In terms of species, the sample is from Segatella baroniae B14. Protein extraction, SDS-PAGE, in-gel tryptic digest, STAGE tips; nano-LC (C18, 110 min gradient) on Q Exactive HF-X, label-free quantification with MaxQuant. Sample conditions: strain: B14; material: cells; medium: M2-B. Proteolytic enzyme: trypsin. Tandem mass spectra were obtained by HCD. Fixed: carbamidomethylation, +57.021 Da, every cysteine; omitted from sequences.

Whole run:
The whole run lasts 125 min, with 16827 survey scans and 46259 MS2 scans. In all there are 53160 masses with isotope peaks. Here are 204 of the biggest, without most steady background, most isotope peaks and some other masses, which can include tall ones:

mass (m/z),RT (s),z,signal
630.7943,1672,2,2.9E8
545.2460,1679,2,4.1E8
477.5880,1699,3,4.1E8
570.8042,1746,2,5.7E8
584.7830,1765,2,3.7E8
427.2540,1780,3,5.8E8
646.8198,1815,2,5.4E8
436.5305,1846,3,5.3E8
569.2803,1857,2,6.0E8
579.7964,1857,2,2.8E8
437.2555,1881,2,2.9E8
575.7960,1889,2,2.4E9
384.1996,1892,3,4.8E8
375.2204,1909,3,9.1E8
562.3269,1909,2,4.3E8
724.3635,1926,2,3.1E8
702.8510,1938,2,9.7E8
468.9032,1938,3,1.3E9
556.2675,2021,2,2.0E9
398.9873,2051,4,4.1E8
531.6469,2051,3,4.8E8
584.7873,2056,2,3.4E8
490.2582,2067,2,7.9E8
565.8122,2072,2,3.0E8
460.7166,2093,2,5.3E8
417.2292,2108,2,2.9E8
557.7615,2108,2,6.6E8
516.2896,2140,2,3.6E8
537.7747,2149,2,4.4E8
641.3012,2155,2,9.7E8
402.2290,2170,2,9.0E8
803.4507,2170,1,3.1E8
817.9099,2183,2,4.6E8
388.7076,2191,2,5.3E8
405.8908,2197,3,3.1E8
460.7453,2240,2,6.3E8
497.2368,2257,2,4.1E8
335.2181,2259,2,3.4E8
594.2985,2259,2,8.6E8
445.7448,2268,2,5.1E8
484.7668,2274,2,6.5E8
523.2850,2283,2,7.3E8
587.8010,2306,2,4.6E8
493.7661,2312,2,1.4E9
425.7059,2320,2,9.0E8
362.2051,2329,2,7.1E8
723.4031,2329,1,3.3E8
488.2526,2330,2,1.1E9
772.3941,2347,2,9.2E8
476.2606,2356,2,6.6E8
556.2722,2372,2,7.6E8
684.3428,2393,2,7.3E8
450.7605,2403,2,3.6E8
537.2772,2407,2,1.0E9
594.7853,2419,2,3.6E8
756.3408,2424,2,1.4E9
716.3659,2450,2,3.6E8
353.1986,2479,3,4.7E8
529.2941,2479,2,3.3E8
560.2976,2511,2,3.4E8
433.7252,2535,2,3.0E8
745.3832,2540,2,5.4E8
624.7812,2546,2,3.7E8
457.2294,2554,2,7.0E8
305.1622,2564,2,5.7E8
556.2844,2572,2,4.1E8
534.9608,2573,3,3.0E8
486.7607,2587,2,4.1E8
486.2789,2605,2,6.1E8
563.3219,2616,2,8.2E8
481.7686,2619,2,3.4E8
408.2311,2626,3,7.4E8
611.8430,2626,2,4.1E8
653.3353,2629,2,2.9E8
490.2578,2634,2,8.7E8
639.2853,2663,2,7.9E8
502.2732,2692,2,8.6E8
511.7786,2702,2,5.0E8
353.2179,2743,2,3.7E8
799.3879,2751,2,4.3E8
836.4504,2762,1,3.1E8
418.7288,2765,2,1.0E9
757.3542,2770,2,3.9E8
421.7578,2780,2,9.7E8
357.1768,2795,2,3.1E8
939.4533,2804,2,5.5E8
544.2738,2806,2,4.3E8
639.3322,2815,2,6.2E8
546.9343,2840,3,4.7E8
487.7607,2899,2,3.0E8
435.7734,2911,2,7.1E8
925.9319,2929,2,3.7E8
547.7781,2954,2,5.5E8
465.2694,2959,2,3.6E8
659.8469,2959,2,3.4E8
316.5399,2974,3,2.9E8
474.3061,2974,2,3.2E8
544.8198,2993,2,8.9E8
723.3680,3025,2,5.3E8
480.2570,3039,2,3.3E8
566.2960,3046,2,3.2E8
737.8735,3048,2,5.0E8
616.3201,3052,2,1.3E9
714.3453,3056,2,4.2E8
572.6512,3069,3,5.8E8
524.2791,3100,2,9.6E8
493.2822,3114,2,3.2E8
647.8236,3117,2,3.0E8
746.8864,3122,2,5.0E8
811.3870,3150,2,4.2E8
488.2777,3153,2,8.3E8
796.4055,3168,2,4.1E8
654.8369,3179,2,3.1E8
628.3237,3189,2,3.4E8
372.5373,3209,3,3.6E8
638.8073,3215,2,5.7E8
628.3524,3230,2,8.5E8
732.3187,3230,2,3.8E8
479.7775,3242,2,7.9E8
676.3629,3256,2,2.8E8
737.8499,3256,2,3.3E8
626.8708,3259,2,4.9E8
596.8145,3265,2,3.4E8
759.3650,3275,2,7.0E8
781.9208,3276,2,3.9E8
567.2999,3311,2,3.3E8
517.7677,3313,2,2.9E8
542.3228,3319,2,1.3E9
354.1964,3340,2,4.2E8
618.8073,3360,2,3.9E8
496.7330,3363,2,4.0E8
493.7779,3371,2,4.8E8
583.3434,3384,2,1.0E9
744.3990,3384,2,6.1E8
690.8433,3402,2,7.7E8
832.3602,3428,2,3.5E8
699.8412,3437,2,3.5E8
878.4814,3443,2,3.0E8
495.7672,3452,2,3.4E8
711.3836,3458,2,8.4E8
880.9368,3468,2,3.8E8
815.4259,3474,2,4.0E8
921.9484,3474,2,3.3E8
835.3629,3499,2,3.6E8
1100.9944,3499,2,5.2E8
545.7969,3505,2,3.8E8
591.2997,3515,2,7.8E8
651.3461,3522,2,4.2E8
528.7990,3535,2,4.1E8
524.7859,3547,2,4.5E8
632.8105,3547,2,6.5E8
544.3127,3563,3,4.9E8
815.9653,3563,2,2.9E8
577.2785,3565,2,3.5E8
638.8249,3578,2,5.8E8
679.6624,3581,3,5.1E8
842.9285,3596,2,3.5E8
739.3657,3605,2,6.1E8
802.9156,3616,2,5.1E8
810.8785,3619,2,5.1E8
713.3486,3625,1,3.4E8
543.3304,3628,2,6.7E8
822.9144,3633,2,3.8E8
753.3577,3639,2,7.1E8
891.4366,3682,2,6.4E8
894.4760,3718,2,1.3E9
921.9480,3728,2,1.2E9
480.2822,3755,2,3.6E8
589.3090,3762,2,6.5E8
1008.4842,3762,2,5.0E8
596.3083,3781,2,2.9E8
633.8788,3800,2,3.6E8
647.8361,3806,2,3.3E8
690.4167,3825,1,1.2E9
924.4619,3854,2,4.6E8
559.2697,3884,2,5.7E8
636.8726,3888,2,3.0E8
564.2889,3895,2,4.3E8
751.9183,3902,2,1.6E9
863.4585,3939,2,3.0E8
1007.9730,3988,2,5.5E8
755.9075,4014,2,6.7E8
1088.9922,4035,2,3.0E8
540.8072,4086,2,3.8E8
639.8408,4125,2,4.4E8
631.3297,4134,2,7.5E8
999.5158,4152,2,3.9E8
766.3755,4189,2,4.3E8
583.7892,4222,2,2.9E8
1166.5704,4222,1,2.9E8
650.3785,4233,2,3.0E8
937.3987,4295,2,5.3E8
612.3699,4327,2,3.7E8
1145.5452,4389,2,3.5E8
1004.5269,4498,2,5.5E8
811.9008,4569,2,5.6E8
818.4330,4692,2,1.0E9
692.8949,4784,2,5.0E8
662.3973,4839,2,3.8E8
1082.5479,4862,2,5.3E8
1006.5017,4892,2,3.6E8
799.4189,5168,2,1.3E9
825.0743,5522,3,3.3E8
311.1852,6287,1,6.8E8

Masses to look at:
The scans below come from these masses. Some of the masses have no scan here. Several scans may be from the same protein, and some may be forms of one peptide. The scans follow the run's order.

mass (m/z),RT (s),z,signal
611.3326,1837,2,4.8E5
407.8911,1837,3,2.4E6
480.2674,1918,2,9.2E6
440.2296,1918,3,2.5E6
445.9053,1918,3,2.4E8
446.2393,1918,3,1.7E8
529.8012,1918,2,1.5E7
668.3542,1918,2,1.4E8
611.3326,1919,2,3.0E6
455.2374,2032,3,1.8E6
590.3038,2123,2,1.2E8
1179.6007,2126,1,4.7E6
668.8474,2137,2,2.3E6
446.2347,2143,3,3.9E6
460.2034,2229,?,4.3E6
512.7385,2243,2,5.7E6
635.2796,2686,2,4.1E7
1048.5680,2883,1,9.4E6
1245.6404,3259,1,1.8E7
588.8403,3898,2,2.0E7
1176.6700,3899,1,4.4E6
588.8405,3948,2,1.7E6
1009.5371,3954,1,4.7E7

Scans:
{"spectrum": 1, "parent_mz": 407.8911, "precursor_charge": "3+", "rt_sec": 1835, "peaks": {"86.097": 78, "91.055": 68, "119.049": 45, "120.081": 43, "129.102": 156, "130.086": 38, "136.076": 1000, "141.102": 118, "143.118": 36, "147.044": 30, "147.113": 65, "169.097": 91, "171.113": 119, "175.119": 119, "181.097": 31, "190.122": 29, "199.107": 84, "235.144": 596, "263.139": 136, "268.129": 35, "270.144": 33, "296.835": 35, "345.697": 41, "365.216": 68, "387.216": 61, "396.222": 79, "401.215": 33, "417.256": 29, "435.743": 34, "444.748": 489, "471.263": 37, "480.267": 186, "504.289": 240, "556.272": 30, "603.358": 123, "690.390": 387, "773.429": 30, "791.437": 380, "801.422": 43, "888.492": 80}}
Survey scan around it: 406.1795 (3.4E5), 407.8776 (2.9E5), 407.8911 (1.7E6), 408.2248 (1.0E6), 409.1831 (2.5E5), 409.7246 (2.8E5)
Possible identities:
#1 YVAPTSVSNKR | 99%
Peak annotations:
136.076 imm(Y)
235.144 a2
444.748 y8²⁺
690.390 y6
791.437 y7
504.289 y4
480.267 y9²⁺
263.139 b2
603.358 y5
171.113 internal VA
175.119 y1
141.102 internal AP-CO
169.097 internal AP
199.107 internal PT
888.492 y8
396.222 y7²⁺
387.216 y7-H2O²⁺
345.697 y6²⁺
471.263 y9-H2O²⁺
143.118 internal VA-CO
296.835 y8³⁺
435.743 y8-H2O²⁺
270.144 internal APT
181.097 internal PT-H2O
773.429 y7-H2O
417.256 y3

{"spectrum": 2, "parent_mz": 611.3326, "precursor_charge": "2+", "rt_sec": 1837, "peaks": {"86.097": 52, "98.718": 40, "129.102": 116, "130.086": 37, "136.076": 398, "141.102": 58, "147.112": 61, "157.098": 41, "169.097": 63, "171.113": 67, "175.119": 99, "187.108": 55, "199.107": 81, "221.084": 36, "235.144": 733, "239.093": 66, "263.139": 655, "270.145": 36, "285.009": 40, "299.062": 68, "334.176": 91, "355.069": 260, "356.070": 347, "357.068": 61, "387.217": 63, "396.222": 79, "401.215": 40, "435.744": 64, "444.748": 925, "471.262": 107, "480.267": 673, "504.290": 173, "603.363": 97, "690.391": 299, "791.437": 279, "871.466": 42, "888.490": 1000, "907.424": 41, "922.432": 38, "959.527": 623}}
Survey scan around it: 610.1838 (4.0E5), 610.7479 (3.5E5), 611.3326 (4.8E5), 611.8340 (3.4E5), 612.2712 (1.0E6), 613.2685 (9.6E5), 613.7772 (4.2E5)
The same neutral mass as scan 1, in a different charge state and at about the same time. Recurring here: scan 1's y4, y5, y6, y7, y7²⁺, y8, y8²⁺ and y9²⁺.
Possible identities:
#1 YVAPTSVSNKR | 99%
Peak annotations:
888.490 y8
444.748 y8²⁺
235.144 a2
480.267 y9²⁺
263.139 b2
959.527 y9
136.076 imm(Y)
690.391 y6
791.437 y7
504.290 y4
471.262 y9-H2O²⁺
175.119 y1
603.363 y5
334.176 b3
199.107 internal PT
396.222 y7²⁺
171.113 internal VA
435.744 y8-H2O²⁺
169.097 internal AP
387.217 y7-H2O²⁺
141.102 internal AP-CO
187.108 internal SV
871.466 y8-NH3
270.145 internal APT

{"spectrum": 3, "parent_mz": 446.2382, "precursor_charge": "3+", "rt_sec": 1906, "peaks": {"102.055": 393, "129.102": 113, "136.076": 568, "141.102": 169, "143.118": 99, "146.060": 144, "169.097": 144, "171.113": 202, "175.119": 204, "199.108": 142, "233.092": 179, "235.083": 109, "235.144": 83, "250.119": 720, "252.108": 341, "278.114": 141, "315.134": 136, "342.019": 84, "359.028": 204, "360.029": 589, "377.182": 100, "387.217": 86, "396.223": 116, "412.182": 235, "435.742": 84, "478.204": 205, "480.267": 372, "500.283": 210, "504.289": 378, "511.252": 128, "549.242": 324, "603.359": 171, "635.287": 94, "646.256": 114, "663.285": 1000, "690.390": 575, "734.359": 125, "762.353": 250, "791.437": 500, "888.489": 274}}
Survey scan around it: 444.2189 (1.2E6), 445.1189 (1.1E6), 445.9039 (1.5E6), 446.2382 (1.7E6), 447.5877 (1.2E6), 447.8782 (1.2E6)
Possible identities:
#1 NYVAPTSVSNKR isolated at M+1 | 99%
Peak annotations:
250.119 a2
690.390 y6
136.076 imm(Y)
791.437 y7
504.289 y4
480.267 y9²⁺
888.489 y8
175.119 y1
171.113 internal VA
603.359 y5
141.102 internal AP-CO
169.097 internal AP
199.108 internal PT
278.114 b2
396.223 y7²⁺
377.182 b3
143.118 internal VA-CO
387.217 y7-H2O²⁺
435.742 y8-H2O²⁺

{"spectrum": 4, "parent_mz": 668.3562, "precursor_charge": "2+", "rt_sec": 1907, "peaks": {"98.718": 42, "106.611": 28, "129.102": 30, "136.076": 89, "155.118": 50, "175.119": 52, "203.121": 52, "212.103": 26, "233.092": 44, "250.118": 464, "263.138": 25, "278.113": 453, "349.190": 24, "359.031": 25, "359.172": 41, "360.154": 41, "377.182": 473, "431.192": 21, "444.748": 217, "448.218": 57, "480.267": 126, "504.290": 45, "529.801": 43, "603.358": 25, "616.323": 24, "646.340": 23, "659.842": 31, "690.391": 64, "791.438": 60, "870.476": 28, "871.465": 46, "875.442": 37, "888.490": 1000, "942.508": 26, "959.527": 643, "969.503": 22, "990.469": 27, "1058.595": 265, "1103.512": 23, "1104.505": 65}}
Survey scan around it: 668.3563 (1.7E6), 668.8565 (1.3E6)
Against scan 1, the neutral mass is about 114.05 Da heavier. Shared peaks include that scan's y1, y4, y5, y6, y7, y8, y8²⁺ and y9²⁺. Moved by the same mass: that scan's b2 to 377.182 (b3 here).
Possible identities:
#1 NYVAPTSVSNKR | 99%
Peak annotations:
888.490 y8
959.527 y9
377.182 b3
250.118 a2
278.113 b2
1058.595 y10
444.748 y8²⁺
480.267 y9²⁺
136.076 imm(Y)
690.391 y6
791.438 y7
448.218 b4
175.119 y1
871.465 y8-NH3
504.290 y4
529.801 y10²⁺
360.154 b3-NH3
359.172 b3-H2O
659.842 p-NH3²⁺
870.476 y8-H2O
942.508 y9-NH3
263.138 internal YV
603.358 y5
349.190 a3
431.192 b4-NH3

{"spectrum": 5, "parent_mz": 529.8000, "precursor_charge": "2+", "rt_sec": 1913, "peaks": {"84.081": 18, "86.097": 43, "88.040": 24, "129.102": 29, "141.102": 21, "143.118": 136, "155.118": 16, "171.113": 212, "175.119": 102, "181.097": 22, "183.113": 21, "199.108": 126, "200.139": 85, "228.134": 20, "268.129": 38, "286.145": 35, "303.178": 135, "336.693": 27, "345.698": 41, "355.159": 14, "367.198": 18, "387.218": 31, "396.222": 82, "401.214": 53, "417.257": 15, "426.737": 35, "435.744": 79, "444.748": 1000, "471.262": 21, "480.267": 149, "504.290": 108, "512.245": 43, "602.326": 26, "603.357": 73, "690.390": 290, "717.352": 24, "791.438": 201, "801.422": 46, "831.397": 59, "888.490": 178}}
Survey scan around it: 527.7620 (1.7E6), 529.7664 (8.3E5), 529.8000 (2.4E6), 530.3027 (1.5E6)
Against scan 2, this peptide measures about 163.07 Da lighter. The peaks in common include scan 2's y4, y5, y6, y7, y7²⁺, y8, y8²⁺ and y9²⁺. Moved by the same mass: that scan's b3 to 171.113 (b2 here).
Possible identities:
#1 VAPTSVSNKR | 99%
Peak annotations:
444.748 y8²⁺
690.390 y6
171.113 b2
791.438 y7
888.490 y8
480.267 y9²⁺
143.118 a2
199.108 internal PT
504.290 y4
175.119 y1
396.222 y7²⁺
435.744 y8-H2O²⁺
603.357 y5
345.698 y6²⁺
387.218 y7-H2O²⁺
336.693 y6-H2O²⁺
181.097 internal PT-H2O
471.262 y9-H2O²⁺
84.081 imm(K-NH3)
417.257 y3

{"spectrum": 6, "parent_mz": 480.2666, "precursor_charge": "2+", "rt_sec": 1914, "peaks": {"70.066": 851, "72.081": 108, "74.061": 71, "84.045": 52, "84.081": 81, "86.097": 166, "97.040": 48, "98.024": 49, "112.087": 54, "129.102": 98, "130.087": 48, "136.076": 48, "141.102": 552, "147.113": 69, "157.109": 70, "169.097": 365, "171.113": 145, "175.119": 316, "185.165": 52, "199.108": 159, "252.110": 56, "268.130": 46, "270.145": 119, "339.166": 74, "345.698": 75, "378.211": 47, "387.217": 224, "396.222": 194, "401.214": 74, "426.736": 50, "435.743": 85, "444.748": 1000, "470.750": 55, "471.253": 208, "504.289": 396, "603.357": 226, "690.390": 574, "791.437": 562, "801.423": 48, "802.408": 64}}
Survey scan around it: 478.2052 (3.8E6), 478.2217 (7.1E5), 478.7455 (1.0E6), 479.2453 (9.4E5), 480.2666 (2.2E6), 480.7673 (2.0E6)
Against scan 5, the neutral mass is about 99.07 Da lighter. The two peak together, so the shorter may have broken off the longer in the ion source. Shared peaks include that scan's y1, y4, y5, y6, y6²⁺, y7, y7²⁺ and y8²⁺.
Possible identities:
#1 APTSVSNKR | 99%
Peak annotations:
444.748 y8²⁺
70.066 imm(P)
690.390 y6
791.437 y7
141.102 a2
504.289 y4
169.097 b2
175.119 y1
603.357 y5
387.217 y7-H2O²⁺
396.222 y7²⁺
199.108 internal PT
171.113 internal PT-CO
270.145 b3
72.081 imm(V)
435.743 y8-H2O²⁺
84.081 imm(K-NH3)
345.698 y6²⁺
339.166 b4-H2O
74.061 imm(T)
157.109 y1-H2O
112.087 imm(R-NH3)

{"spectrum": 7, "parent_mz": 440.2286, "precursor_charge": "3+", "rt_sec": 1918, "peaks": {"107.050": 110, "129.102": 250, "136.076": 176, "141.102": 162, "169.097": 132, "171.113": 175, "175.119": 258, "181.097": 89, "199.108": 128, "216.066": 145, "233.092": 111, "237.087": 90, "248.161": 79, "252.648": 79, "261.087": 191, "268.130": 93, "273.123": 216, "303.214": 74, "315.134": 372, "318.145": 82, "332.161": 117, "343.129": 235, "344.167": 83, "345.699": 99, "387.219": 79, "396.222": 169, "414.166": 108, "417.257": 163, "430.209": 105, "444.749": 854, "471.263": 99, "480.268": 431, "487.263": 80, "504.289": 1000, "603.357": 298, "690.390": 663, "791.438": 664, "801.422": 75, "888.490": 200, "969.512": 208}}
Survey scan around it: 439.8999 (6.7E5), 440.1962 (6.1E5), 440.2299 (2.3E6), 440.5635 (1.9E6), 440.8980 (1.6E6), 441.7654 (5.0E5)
Against scan 4, the neutral mass is about 17.03 Da lighter. Shared peaks include scan 4's y1, y4, y5, y6, y7, y8, y8²⁺ and y9²⁺. Moved by the same mass: that scan's b2 to 261.087.
Possible identities:
#1 N[Ammonia-loss]YVAPTSVSNKR | 75%
Peak annotations:
504.289 y4
444.749 y8²⁺
791.438 y7
690.390 y6
480.268 y9²⁺
603.357 y5
175.119 y1
343.129 b3-NH3
888.490 y8
261.087 b2
136.076 imm(Y)
171.113 internal VA
396.222 y7²⁺
417.257 y3
141.102 internal AP-CO
169.097 internal AP
199.108 internal PT
332.161 a3
233.092 a2
414.166 b4-NH3
345.699 y6²⁺
471.263 y9-H2O²⁺
181.097 internal PT-H2O
487.263 y4-NH3
252.648 y4²⁺
387.219 y7-H2O²⁺
303.214 y2

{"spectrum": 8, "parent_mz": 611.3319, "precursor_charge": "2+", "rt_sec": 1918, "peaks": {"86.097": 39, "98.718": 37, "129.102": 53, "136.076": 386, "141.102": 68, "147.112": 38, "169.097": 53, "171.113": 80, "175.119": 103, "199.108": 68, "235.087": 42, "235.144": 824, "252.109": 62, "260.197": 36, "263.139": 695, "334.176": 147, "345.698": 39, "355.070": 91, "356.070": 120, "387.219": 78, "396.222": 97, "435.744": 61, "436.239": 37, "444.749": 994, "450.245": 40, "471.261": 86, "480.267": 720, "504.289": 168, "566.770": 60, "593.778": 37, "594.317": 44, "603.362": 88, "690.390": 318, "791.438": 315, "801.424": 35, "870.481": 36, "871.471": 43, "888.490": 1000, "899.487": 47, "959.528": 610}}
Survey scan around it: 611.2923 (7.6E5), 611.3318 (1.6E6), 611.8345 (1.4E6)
The same precursor as scan 2. The peaks in common include that scan's y5, y6, y7, y7²⁺, y8, y8²⁺, y9 and y9²⁺.
Possible identities:
#1 YVAPTSVSNKR | 99%
Peak annotations:
888.490 y8
444.749 y8²⁺
235.144 a2
480.267 y9²⁺
263.139 b2
959.528 y9
136.076 imm(Y)
690.390 y6
791.438 y7
504.289 y4
334.176 b3
175.119 y1
396.222 y7²⁺
603.362 y5
471.261 y9-H2O²⁺
171.113 internal VA
387.219 y7-H2O²⁺
141.102 internal AP-CO
199.108 internal PT
435.744 y8-H2O²⁺
169.097 internal AP
871.471 y8-NH3
345.698 y6²⁺
436.239 y8-NH3²⁺
870.481 y8-H2O

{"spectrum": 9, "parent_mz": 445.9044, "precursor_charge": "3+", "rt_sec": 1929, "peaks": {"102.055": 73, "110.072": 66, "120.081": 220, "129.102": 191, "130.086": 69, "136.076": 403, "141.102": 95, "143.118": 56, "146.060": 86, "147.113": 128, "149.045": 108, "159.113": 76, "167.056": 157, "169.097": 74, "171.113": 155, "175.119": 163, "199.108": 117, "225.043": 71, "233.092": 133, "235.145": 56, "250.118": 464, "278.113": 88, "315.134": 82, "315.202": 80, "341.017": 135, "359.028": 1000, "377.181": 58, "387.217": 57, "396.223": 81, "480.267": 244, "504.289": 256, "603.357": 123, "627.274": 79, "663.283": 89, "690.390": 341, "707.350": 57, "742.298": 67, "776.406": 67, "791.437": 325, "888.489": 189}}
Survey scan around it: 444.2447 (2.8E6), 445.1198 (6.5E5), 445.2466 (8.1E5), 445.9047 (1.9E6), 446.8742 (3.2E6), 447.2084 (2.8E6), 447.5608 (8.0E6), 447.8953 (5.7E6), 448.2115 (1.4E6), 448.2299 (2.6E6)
The same neutral mass as scan 4, in a different charge state and at about the same time. The peaks in common include scan 4's b3, y1, y4, y5, y6, y7, y8 and y9²⁺.
Possible identities:
#1 NYVAPTSVSNKR | 99%
Peak annotations:
250.118 a2
136.076 imm(Y)
690.390 y6
791.437 y7
504.289 y4
480.267 y9²⁺
888.489 y8
175.119 y1
171.113 internal VA
603.357 y5
199.108 internal PT
141.102 internal AP-CO
278.113 b2
396.223 y7²⁺
169.097 internal AP
377.181 b3
387.217 y7-H2O²⁺
143.118 internal VA-CO

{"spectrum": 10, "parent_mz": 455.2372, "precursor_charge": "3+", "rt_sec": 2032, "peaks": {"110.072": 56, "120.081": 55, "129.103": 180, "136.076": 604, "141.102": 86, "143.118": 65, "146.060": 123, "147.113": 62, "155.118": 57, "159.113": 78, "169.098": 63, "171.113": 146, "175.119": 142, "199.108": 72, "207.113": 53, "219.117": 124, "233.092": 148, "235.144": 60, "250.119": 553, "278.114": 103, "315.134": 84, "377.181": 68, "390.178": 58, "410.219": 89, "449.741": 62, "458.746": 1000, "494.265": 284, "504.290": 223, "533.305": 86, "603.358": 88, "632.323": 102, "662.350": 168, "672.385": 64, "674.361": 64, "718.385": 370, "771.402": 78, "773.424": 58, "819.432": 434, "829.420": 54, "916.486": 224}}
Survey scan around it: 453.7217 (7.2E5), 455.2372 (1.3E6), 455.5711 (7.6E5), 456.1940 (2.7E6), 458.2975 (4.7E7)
Against scan 4, the neutral mass is about 27.99 Da heavier. Shared peaks include scan 4's b2, b3, y1, y4 and y5. Moved by the same mass, divided by the ion's charge: scan 4's y6 to 718.385, y7 to 819.432, y8 to 916.486, y8²⁺ to 458.746, y9²⁺ to 494.265.
Possible identities:
#1 NYVAPTS[Formyl]VSNKR | 90%
Peak annotations:
458.746 y8²⁺
136.076 imm(Y)
250.119 a2
819.432 y7
718.385 y6
494.265 y9²⁺
916.486 y8
504.290 y4
171.113 internal VA
175.119 y1
278.114 b2
410.219 y7²⁺
603.358 y5
141.102 internal AP-CO
199.108 internal PT
377.181 b3
143.118 internal VA-CO
169.098 internal AP
449.741 y8-H2O²⁺

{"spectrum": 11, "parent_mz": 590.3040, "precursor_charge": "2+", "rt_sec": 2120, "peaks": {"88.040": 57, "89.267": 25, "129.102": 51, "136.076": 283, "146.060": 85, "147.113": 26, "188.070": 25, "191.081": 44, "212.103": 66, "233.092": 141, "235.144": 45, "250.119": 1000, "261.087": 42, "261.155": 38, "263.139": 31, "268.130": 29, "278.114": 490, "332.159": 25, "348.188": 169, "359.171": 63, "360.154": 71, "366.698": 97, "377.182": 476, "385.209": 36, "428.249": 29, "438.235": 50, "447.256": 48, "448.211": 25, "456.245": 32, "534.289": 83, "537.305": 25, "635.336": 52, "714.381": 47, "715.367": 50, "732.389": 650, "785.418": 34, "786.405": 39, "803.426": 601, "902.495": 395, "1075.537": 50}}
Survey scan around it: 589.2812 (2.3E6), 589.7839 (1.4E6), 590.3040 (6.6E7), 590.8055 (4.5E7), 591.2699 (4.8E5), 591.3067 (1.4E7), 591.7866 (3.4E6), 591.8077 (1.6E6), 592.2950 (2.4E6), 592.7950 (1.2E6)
Relative to scan 9, the neutral mass is about 156.10 Da lighter. The peaks in common include scan 9's b2 and b3. Shifted by that mass: scan 9's y4 to 348.188 (y3 here), y5 to 447.256 (y4 here), y6 to 534.289 (y5 here), y7 to 635.336 (y6 here), y8 to 732.389 (y7 here).
Possible identities:
#1 NYVAPTSVSNK | 99%
Peak annotations:
250.119 a2
732.389 y7
803.426 y8
278.114 b2
377.182 b3
902.495 y9
136.076 imm(Y)
348.188 y3
366.698 y7²⁺
534.289 y5
360.154 b3-NH3
359.171 b3-H2O
635.336 y6
129.102 y1-H2O
715.367 y7-NH3
447.256 y4
714.381 y7-H2O
235.144 internal YV-CO
261.087 b2-NH3
786.405 y8-NH3
261.155 y2
385.209 internal PTSV
785.418 y8-H2O
263.139 internal YV
147.113 y1

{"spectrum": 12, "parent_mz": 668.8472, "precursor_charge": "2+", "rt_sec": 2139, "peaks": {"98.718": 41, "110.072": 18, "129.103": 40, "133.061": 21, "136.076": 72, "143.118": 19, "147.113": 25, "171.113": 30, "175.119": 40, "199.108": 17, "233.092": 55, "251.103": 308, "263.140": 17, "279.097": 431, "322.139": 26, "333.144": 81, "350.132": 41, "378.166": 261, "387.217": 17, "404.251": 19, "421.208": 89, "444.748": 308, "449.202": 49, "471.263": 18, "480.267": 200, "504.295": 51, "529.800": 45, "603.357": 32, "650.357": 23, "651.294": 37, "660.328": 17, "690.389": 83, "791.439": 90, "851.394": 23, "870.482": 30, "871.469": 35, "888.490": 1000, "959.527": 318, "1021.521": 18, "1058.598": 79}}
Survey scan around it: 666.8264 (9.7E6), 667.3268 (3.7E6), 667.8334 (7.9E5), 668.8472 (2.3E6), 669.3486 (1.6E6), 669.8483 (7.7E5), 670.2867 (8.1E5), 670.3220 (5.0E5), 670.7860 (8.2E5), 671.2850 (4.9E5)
Relative to scan 4, the neutral mass is about 0.98 Da heavier. Recurring here: that scan's y6, y7, y8, y8²⁺, y9, y9²⁺, y10 and y10²⁺. Shifted by that mass: scan 4's b2 to 279.097, b3 to 378.166, b4 to 449.202.
Possible identities:
#1 N[Deamidated]YVAPTSVSNKR | 98%
Peak annotations:
888.490 y8
279.097 b2
959.527 y9
251.103 a2
444.748 y8²⁺
378.166 b3
480.267 y9²⁺
791.439 y7
421.208 a4
690.389 y6
1058.598 y10
136.076 imm(Y)
449.202 b4
529.800 y10²⁺
175.119 y1
871.469 y8-NH3
603.357 y5
171.113 internal VA
870.482 y8-H2O
143.118 internal VA-CO
471.263 y9-H2O²⁺
199.108 internal PT
387.217 y7-H2O²⁺
263.140 internal YV
660.328 p-NH3²⁺

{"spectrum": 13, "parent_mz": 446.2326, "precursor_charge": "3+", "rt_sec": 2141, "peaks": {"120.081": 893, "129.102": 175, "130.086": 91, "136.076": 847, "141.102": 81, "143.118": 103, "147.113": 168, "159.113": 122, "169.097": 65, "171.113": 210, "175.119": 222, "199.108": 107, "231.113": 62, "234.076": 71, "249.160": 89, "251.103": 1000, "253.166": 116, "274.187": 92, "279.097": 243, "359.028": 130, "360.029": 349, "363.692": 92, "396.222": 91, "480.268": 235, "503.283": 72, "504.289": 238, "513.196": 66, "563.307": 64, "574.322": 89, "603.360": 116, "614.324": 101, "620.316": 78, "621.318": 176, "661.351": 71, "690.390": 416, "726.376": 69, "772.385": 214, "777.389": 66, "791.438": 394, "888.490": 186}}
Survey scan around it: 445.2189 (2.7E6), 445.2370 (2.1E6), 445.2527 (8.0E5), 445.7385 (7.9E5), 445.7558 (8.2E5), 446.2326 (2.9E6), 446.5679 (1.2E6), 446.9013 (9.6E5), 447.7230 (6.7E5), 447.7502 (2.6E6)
Same neutral mass as scan 12, in a different charge state and at about the same time. Recurring here: that scan's b2, y1, y5, y6, y7, y8 and y9²⁺.
Possible identities:
#1 N[Deamidated]YVAPTSVSNKR | 98%
Peak annotations:
251.103 a2
136.076 imm(Y)
690.390 y6
791.438 y7
279.097 b2
504.289 y4
480.268 y9²⁺
175.119 y1
171.113 internal VA
888.490 y8
603.360 y5
199.108 internal PT
143.118 internal VA-CO
396.222 y7²⁺
141.102 internal AP-CO
169.097 internal AP

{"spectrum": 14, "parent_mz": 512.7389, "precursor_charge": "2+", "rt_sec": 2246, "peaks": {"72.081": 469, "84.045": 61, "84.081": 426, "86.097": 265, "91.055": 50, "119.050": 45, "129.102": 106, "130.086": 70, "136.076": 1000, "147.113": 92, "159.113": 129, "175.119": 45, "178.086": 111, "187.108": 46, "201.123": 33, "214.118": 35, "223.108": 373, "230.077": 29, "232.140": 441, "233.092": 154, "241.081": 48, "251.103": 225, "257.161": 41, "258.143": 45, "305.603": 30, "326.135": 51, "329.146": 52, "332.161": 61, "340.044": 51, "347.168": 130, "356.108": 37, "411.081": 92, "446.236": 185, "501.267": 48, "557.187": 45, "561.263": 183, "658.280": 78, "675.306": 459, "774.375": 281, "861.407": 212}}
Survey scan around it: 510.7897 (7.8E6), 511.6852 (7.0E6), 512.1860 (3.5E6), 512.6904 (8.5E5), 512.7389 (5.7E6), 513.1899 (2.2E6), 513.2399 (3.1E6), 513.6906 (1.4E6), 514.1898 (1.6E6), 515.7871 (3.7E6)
Possible identities:
#1 YSVNDVDGR | 99%
Peak annotations:
136.076 imm(Y)
72.081 imm(V)
675.306 y6
232.140 y2
223.108 a2
774.375 y7
251.103 b2
861.407 y8
446.236 y4
561.263 y5
233.092 b2-H2O
347.168 y3
159.113 internal SV-CO
658.280 y6-NH3
332.161 b3-H2O
329.146 internal VND
187.108 internal SV
175.119 y1
214.118 internal VN
230.077 internal ND

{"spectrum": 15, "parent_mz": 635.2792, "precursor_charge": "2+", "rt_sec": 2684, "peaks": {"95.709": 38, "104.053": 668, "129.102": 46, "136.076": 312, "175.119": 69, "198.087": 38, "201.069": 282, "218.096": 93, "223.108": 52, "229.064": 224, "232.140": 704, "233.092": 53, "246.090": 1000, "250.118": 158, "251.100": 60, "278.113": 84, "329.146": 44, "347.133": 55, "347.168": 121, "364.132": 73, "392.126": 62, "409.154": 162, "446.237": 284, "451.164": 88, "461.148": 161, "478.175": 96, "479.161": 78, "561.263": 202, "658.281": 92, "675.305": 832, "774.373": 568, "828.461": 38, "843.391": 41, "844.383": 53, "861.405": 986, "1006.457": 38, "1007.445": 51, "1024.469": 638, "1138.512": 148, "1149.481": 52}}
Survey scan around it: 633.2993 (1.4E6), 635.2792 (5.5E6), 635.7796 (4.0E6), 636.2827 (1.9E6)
Compared with scan 14, the neutral mass is about 245.08 Da heavier. Recurring here: that scan's y1, y2, y3, y4, y5, y6, y7 and y8.
Possible identities:
#1 MNYSVNDVDGR | 99%
Peak annotations:
246.090 b2
861.405 y8
675.305 y6
232.140 y2
104.053 imm(M)
1024.469 y9
774.373 y7
136.076 imm(Y)
446.237 y4
229.064 b2-NH3
561.263 y5
409.154 b3
250.118 internal NY-CO
1138.512 y10
347.168 y3
478.175 b4-H2O
218.096 a2
658.281 y6-NH3
278.113 internal NY
479.161 b4-NH3
175.119 y1
392.126 b3-NH3
251.100 internal YS
233.092 internal YS-H2O
844.383 y8-NH3
223.108 internal YS-CO
1007.445 y9-NH3
329.146 internal VND
843.391 y8-H2O
1006.457 y9-H2O

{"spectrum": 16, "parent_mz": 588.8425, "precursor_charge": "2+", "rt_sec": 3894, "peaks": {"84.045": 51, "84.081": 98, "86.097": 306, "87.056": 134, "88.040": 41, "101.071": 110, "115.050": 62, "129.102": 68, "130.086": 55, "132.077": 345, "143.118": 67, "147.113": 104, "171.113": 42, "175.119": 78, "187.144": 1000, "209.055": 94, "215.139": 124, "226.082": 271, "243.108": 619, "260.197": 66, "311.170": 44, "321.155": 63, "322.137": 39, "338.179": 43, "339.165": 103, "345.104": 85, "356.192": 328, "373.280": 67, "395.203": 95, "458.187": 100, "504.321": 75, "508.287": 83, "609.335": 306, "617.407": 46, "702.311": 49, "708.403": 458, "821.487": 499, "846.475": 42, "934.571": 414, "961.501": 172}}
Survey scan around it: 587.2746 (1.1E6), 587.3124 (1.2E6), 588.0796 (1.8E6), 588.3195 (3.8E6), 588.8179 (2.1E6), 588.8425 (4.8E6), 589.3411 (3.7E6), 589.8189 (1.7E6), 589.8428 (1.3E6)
Possible identities:
#1 NQLLVTLGYR | 99%
Peak annotations:
187.144 internal TL-CO
243.108 b2
821.487 y7
708.403 y6
934.571 y8
356.192 b3
609.335 y5
86.097 imm(L/I)
226.082 b2-NH3
87.056 a1
215.139 internal TL
101.071 imm(Q)
339.165 b3-NH3
395.203 y3
508.287 y4
175.119 y1
143.118 internal LG-CO
321.155 y2-NH3
84.045 imm(Q-NH3)
338.179 y2
171.113 internal LG

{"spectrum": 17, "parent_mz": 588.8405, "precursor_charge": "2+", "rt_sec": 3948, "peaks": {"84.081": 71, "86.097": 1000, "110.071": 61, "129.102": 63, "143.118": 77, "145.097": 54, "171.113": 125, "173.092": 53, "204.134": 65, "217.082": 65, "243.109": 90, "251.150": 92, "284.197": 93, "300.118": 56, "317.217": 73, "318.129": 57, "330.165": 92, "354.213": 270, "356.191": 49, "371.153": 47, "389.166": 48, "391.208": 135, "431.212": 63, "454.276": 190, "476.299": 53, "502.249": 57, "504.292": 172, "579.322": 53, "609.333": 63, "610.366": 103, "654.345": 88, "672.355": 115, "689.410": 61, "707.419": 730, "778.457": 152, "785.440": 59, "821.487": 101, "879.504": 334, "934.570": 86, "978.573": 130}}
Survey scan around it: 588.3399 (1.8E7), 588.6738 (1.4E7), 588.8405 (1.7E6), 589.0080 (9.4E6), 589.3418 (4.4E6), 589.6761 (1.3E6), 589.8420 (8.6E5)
The same precursor as scan 16. Recurring here: that scan's b2, b3, y5, y7 and y8.
Possible identities:
#1 NQLLVTLGYR | 90%
Peak annotations:
86.097 imm(L/I)
821.487 y7
243.109 b2
934.570 y8
609.333 y5
356.191 b3
Probably mixed in: LGIATSELVTAPGVHLGK/3 at m/z 588.34, with b2 171.113, y2 204.134, b3 284.197, y3 317.217, y4 454.276, y6 610.366, b7 672.355, y7 707.419, y8 778.457, b8 785.440, y9 879.504, y10 978.573

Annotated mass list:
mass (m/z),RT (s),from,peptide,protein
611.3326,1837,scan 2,YVAPTSVSNKR,Uncharacterized protein (D8DXW1)
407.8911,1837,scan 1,YVAPTSVSNKR,Uncharacterized protein (D8DXW1)
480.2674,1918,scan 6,APTSVSNKR,Uncharacterized protein (D8DXW1)
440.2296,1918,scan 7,N[Ammonia-loss]YVAPTSVSNKR (uncertain),"Uncharacterized protein (D8DXW1), if the peptide is right"
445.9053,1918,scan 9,NYVAPTSVSNKR,Uncharacterized protein (D8DXW1)
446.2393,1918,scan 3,NYVAPTSVSNKR isolated at M+1,Uncharacterized protein (D8DXW1)
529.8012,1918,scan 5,VAPTSVSNKR,Uncharacterized protein (D8DXW1)
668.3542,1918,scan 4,NYVAPTSVSNKR,Uncharacterized protein (D8DXW1)
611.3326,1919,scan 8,YVAPTSVSNKR,Uncharacterized protein (D8DXW1)
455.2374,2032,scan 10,NYVAPTS[Formyl]VSNKR,Uncharacterized protein (D8DXW1)
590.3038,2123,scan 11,NYVAPTSVSNK,Uncharacterized protein (D8DXW1)
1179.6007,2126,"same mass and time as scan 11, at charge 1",NYVAPTSVSNK,Uncharacterized protein (D8DXW1)
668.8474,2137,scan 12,N[Deamidated]YVAPTSVSNKR,Uncharacterized protein (D8DXW1)
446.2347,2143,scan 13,N[Deamidated]YVAPTSVSNKR,Uncharacterized protein (D8DXW1)
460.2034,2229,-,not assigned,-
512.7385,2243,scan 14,YSVNDVDGR,Uncharacterized protein (D8DXW1)
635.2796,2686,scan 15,MNYSVNDVDGR,Uncharacterized protein (D8DXW1)
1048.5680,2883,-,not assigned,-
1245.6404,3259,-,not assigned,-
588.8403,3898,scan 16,NQLLVTLGYR,Uncharacterized protein (D8DXW1)
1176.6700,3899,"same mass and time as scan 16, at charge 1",NQLLVTLGYR,Uncharacterized protein (D8DXW1)
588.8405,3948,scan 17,NQLLVTLGYR,Uncharacterized protein (D8DXW1)
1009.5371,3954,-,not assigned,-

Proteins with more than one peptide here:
- Scans 1, 2, 3, 4, 5, 6, 8, 9, 10, 11, 12, 13, 14, 15, 16 and 17: 8 peptides of Uncharacterized protein (PBR_0146, D8DXW1, Segatella baroniae). These scans cover residues 498-530 of its 531 residues. Scan 7 may belong here too.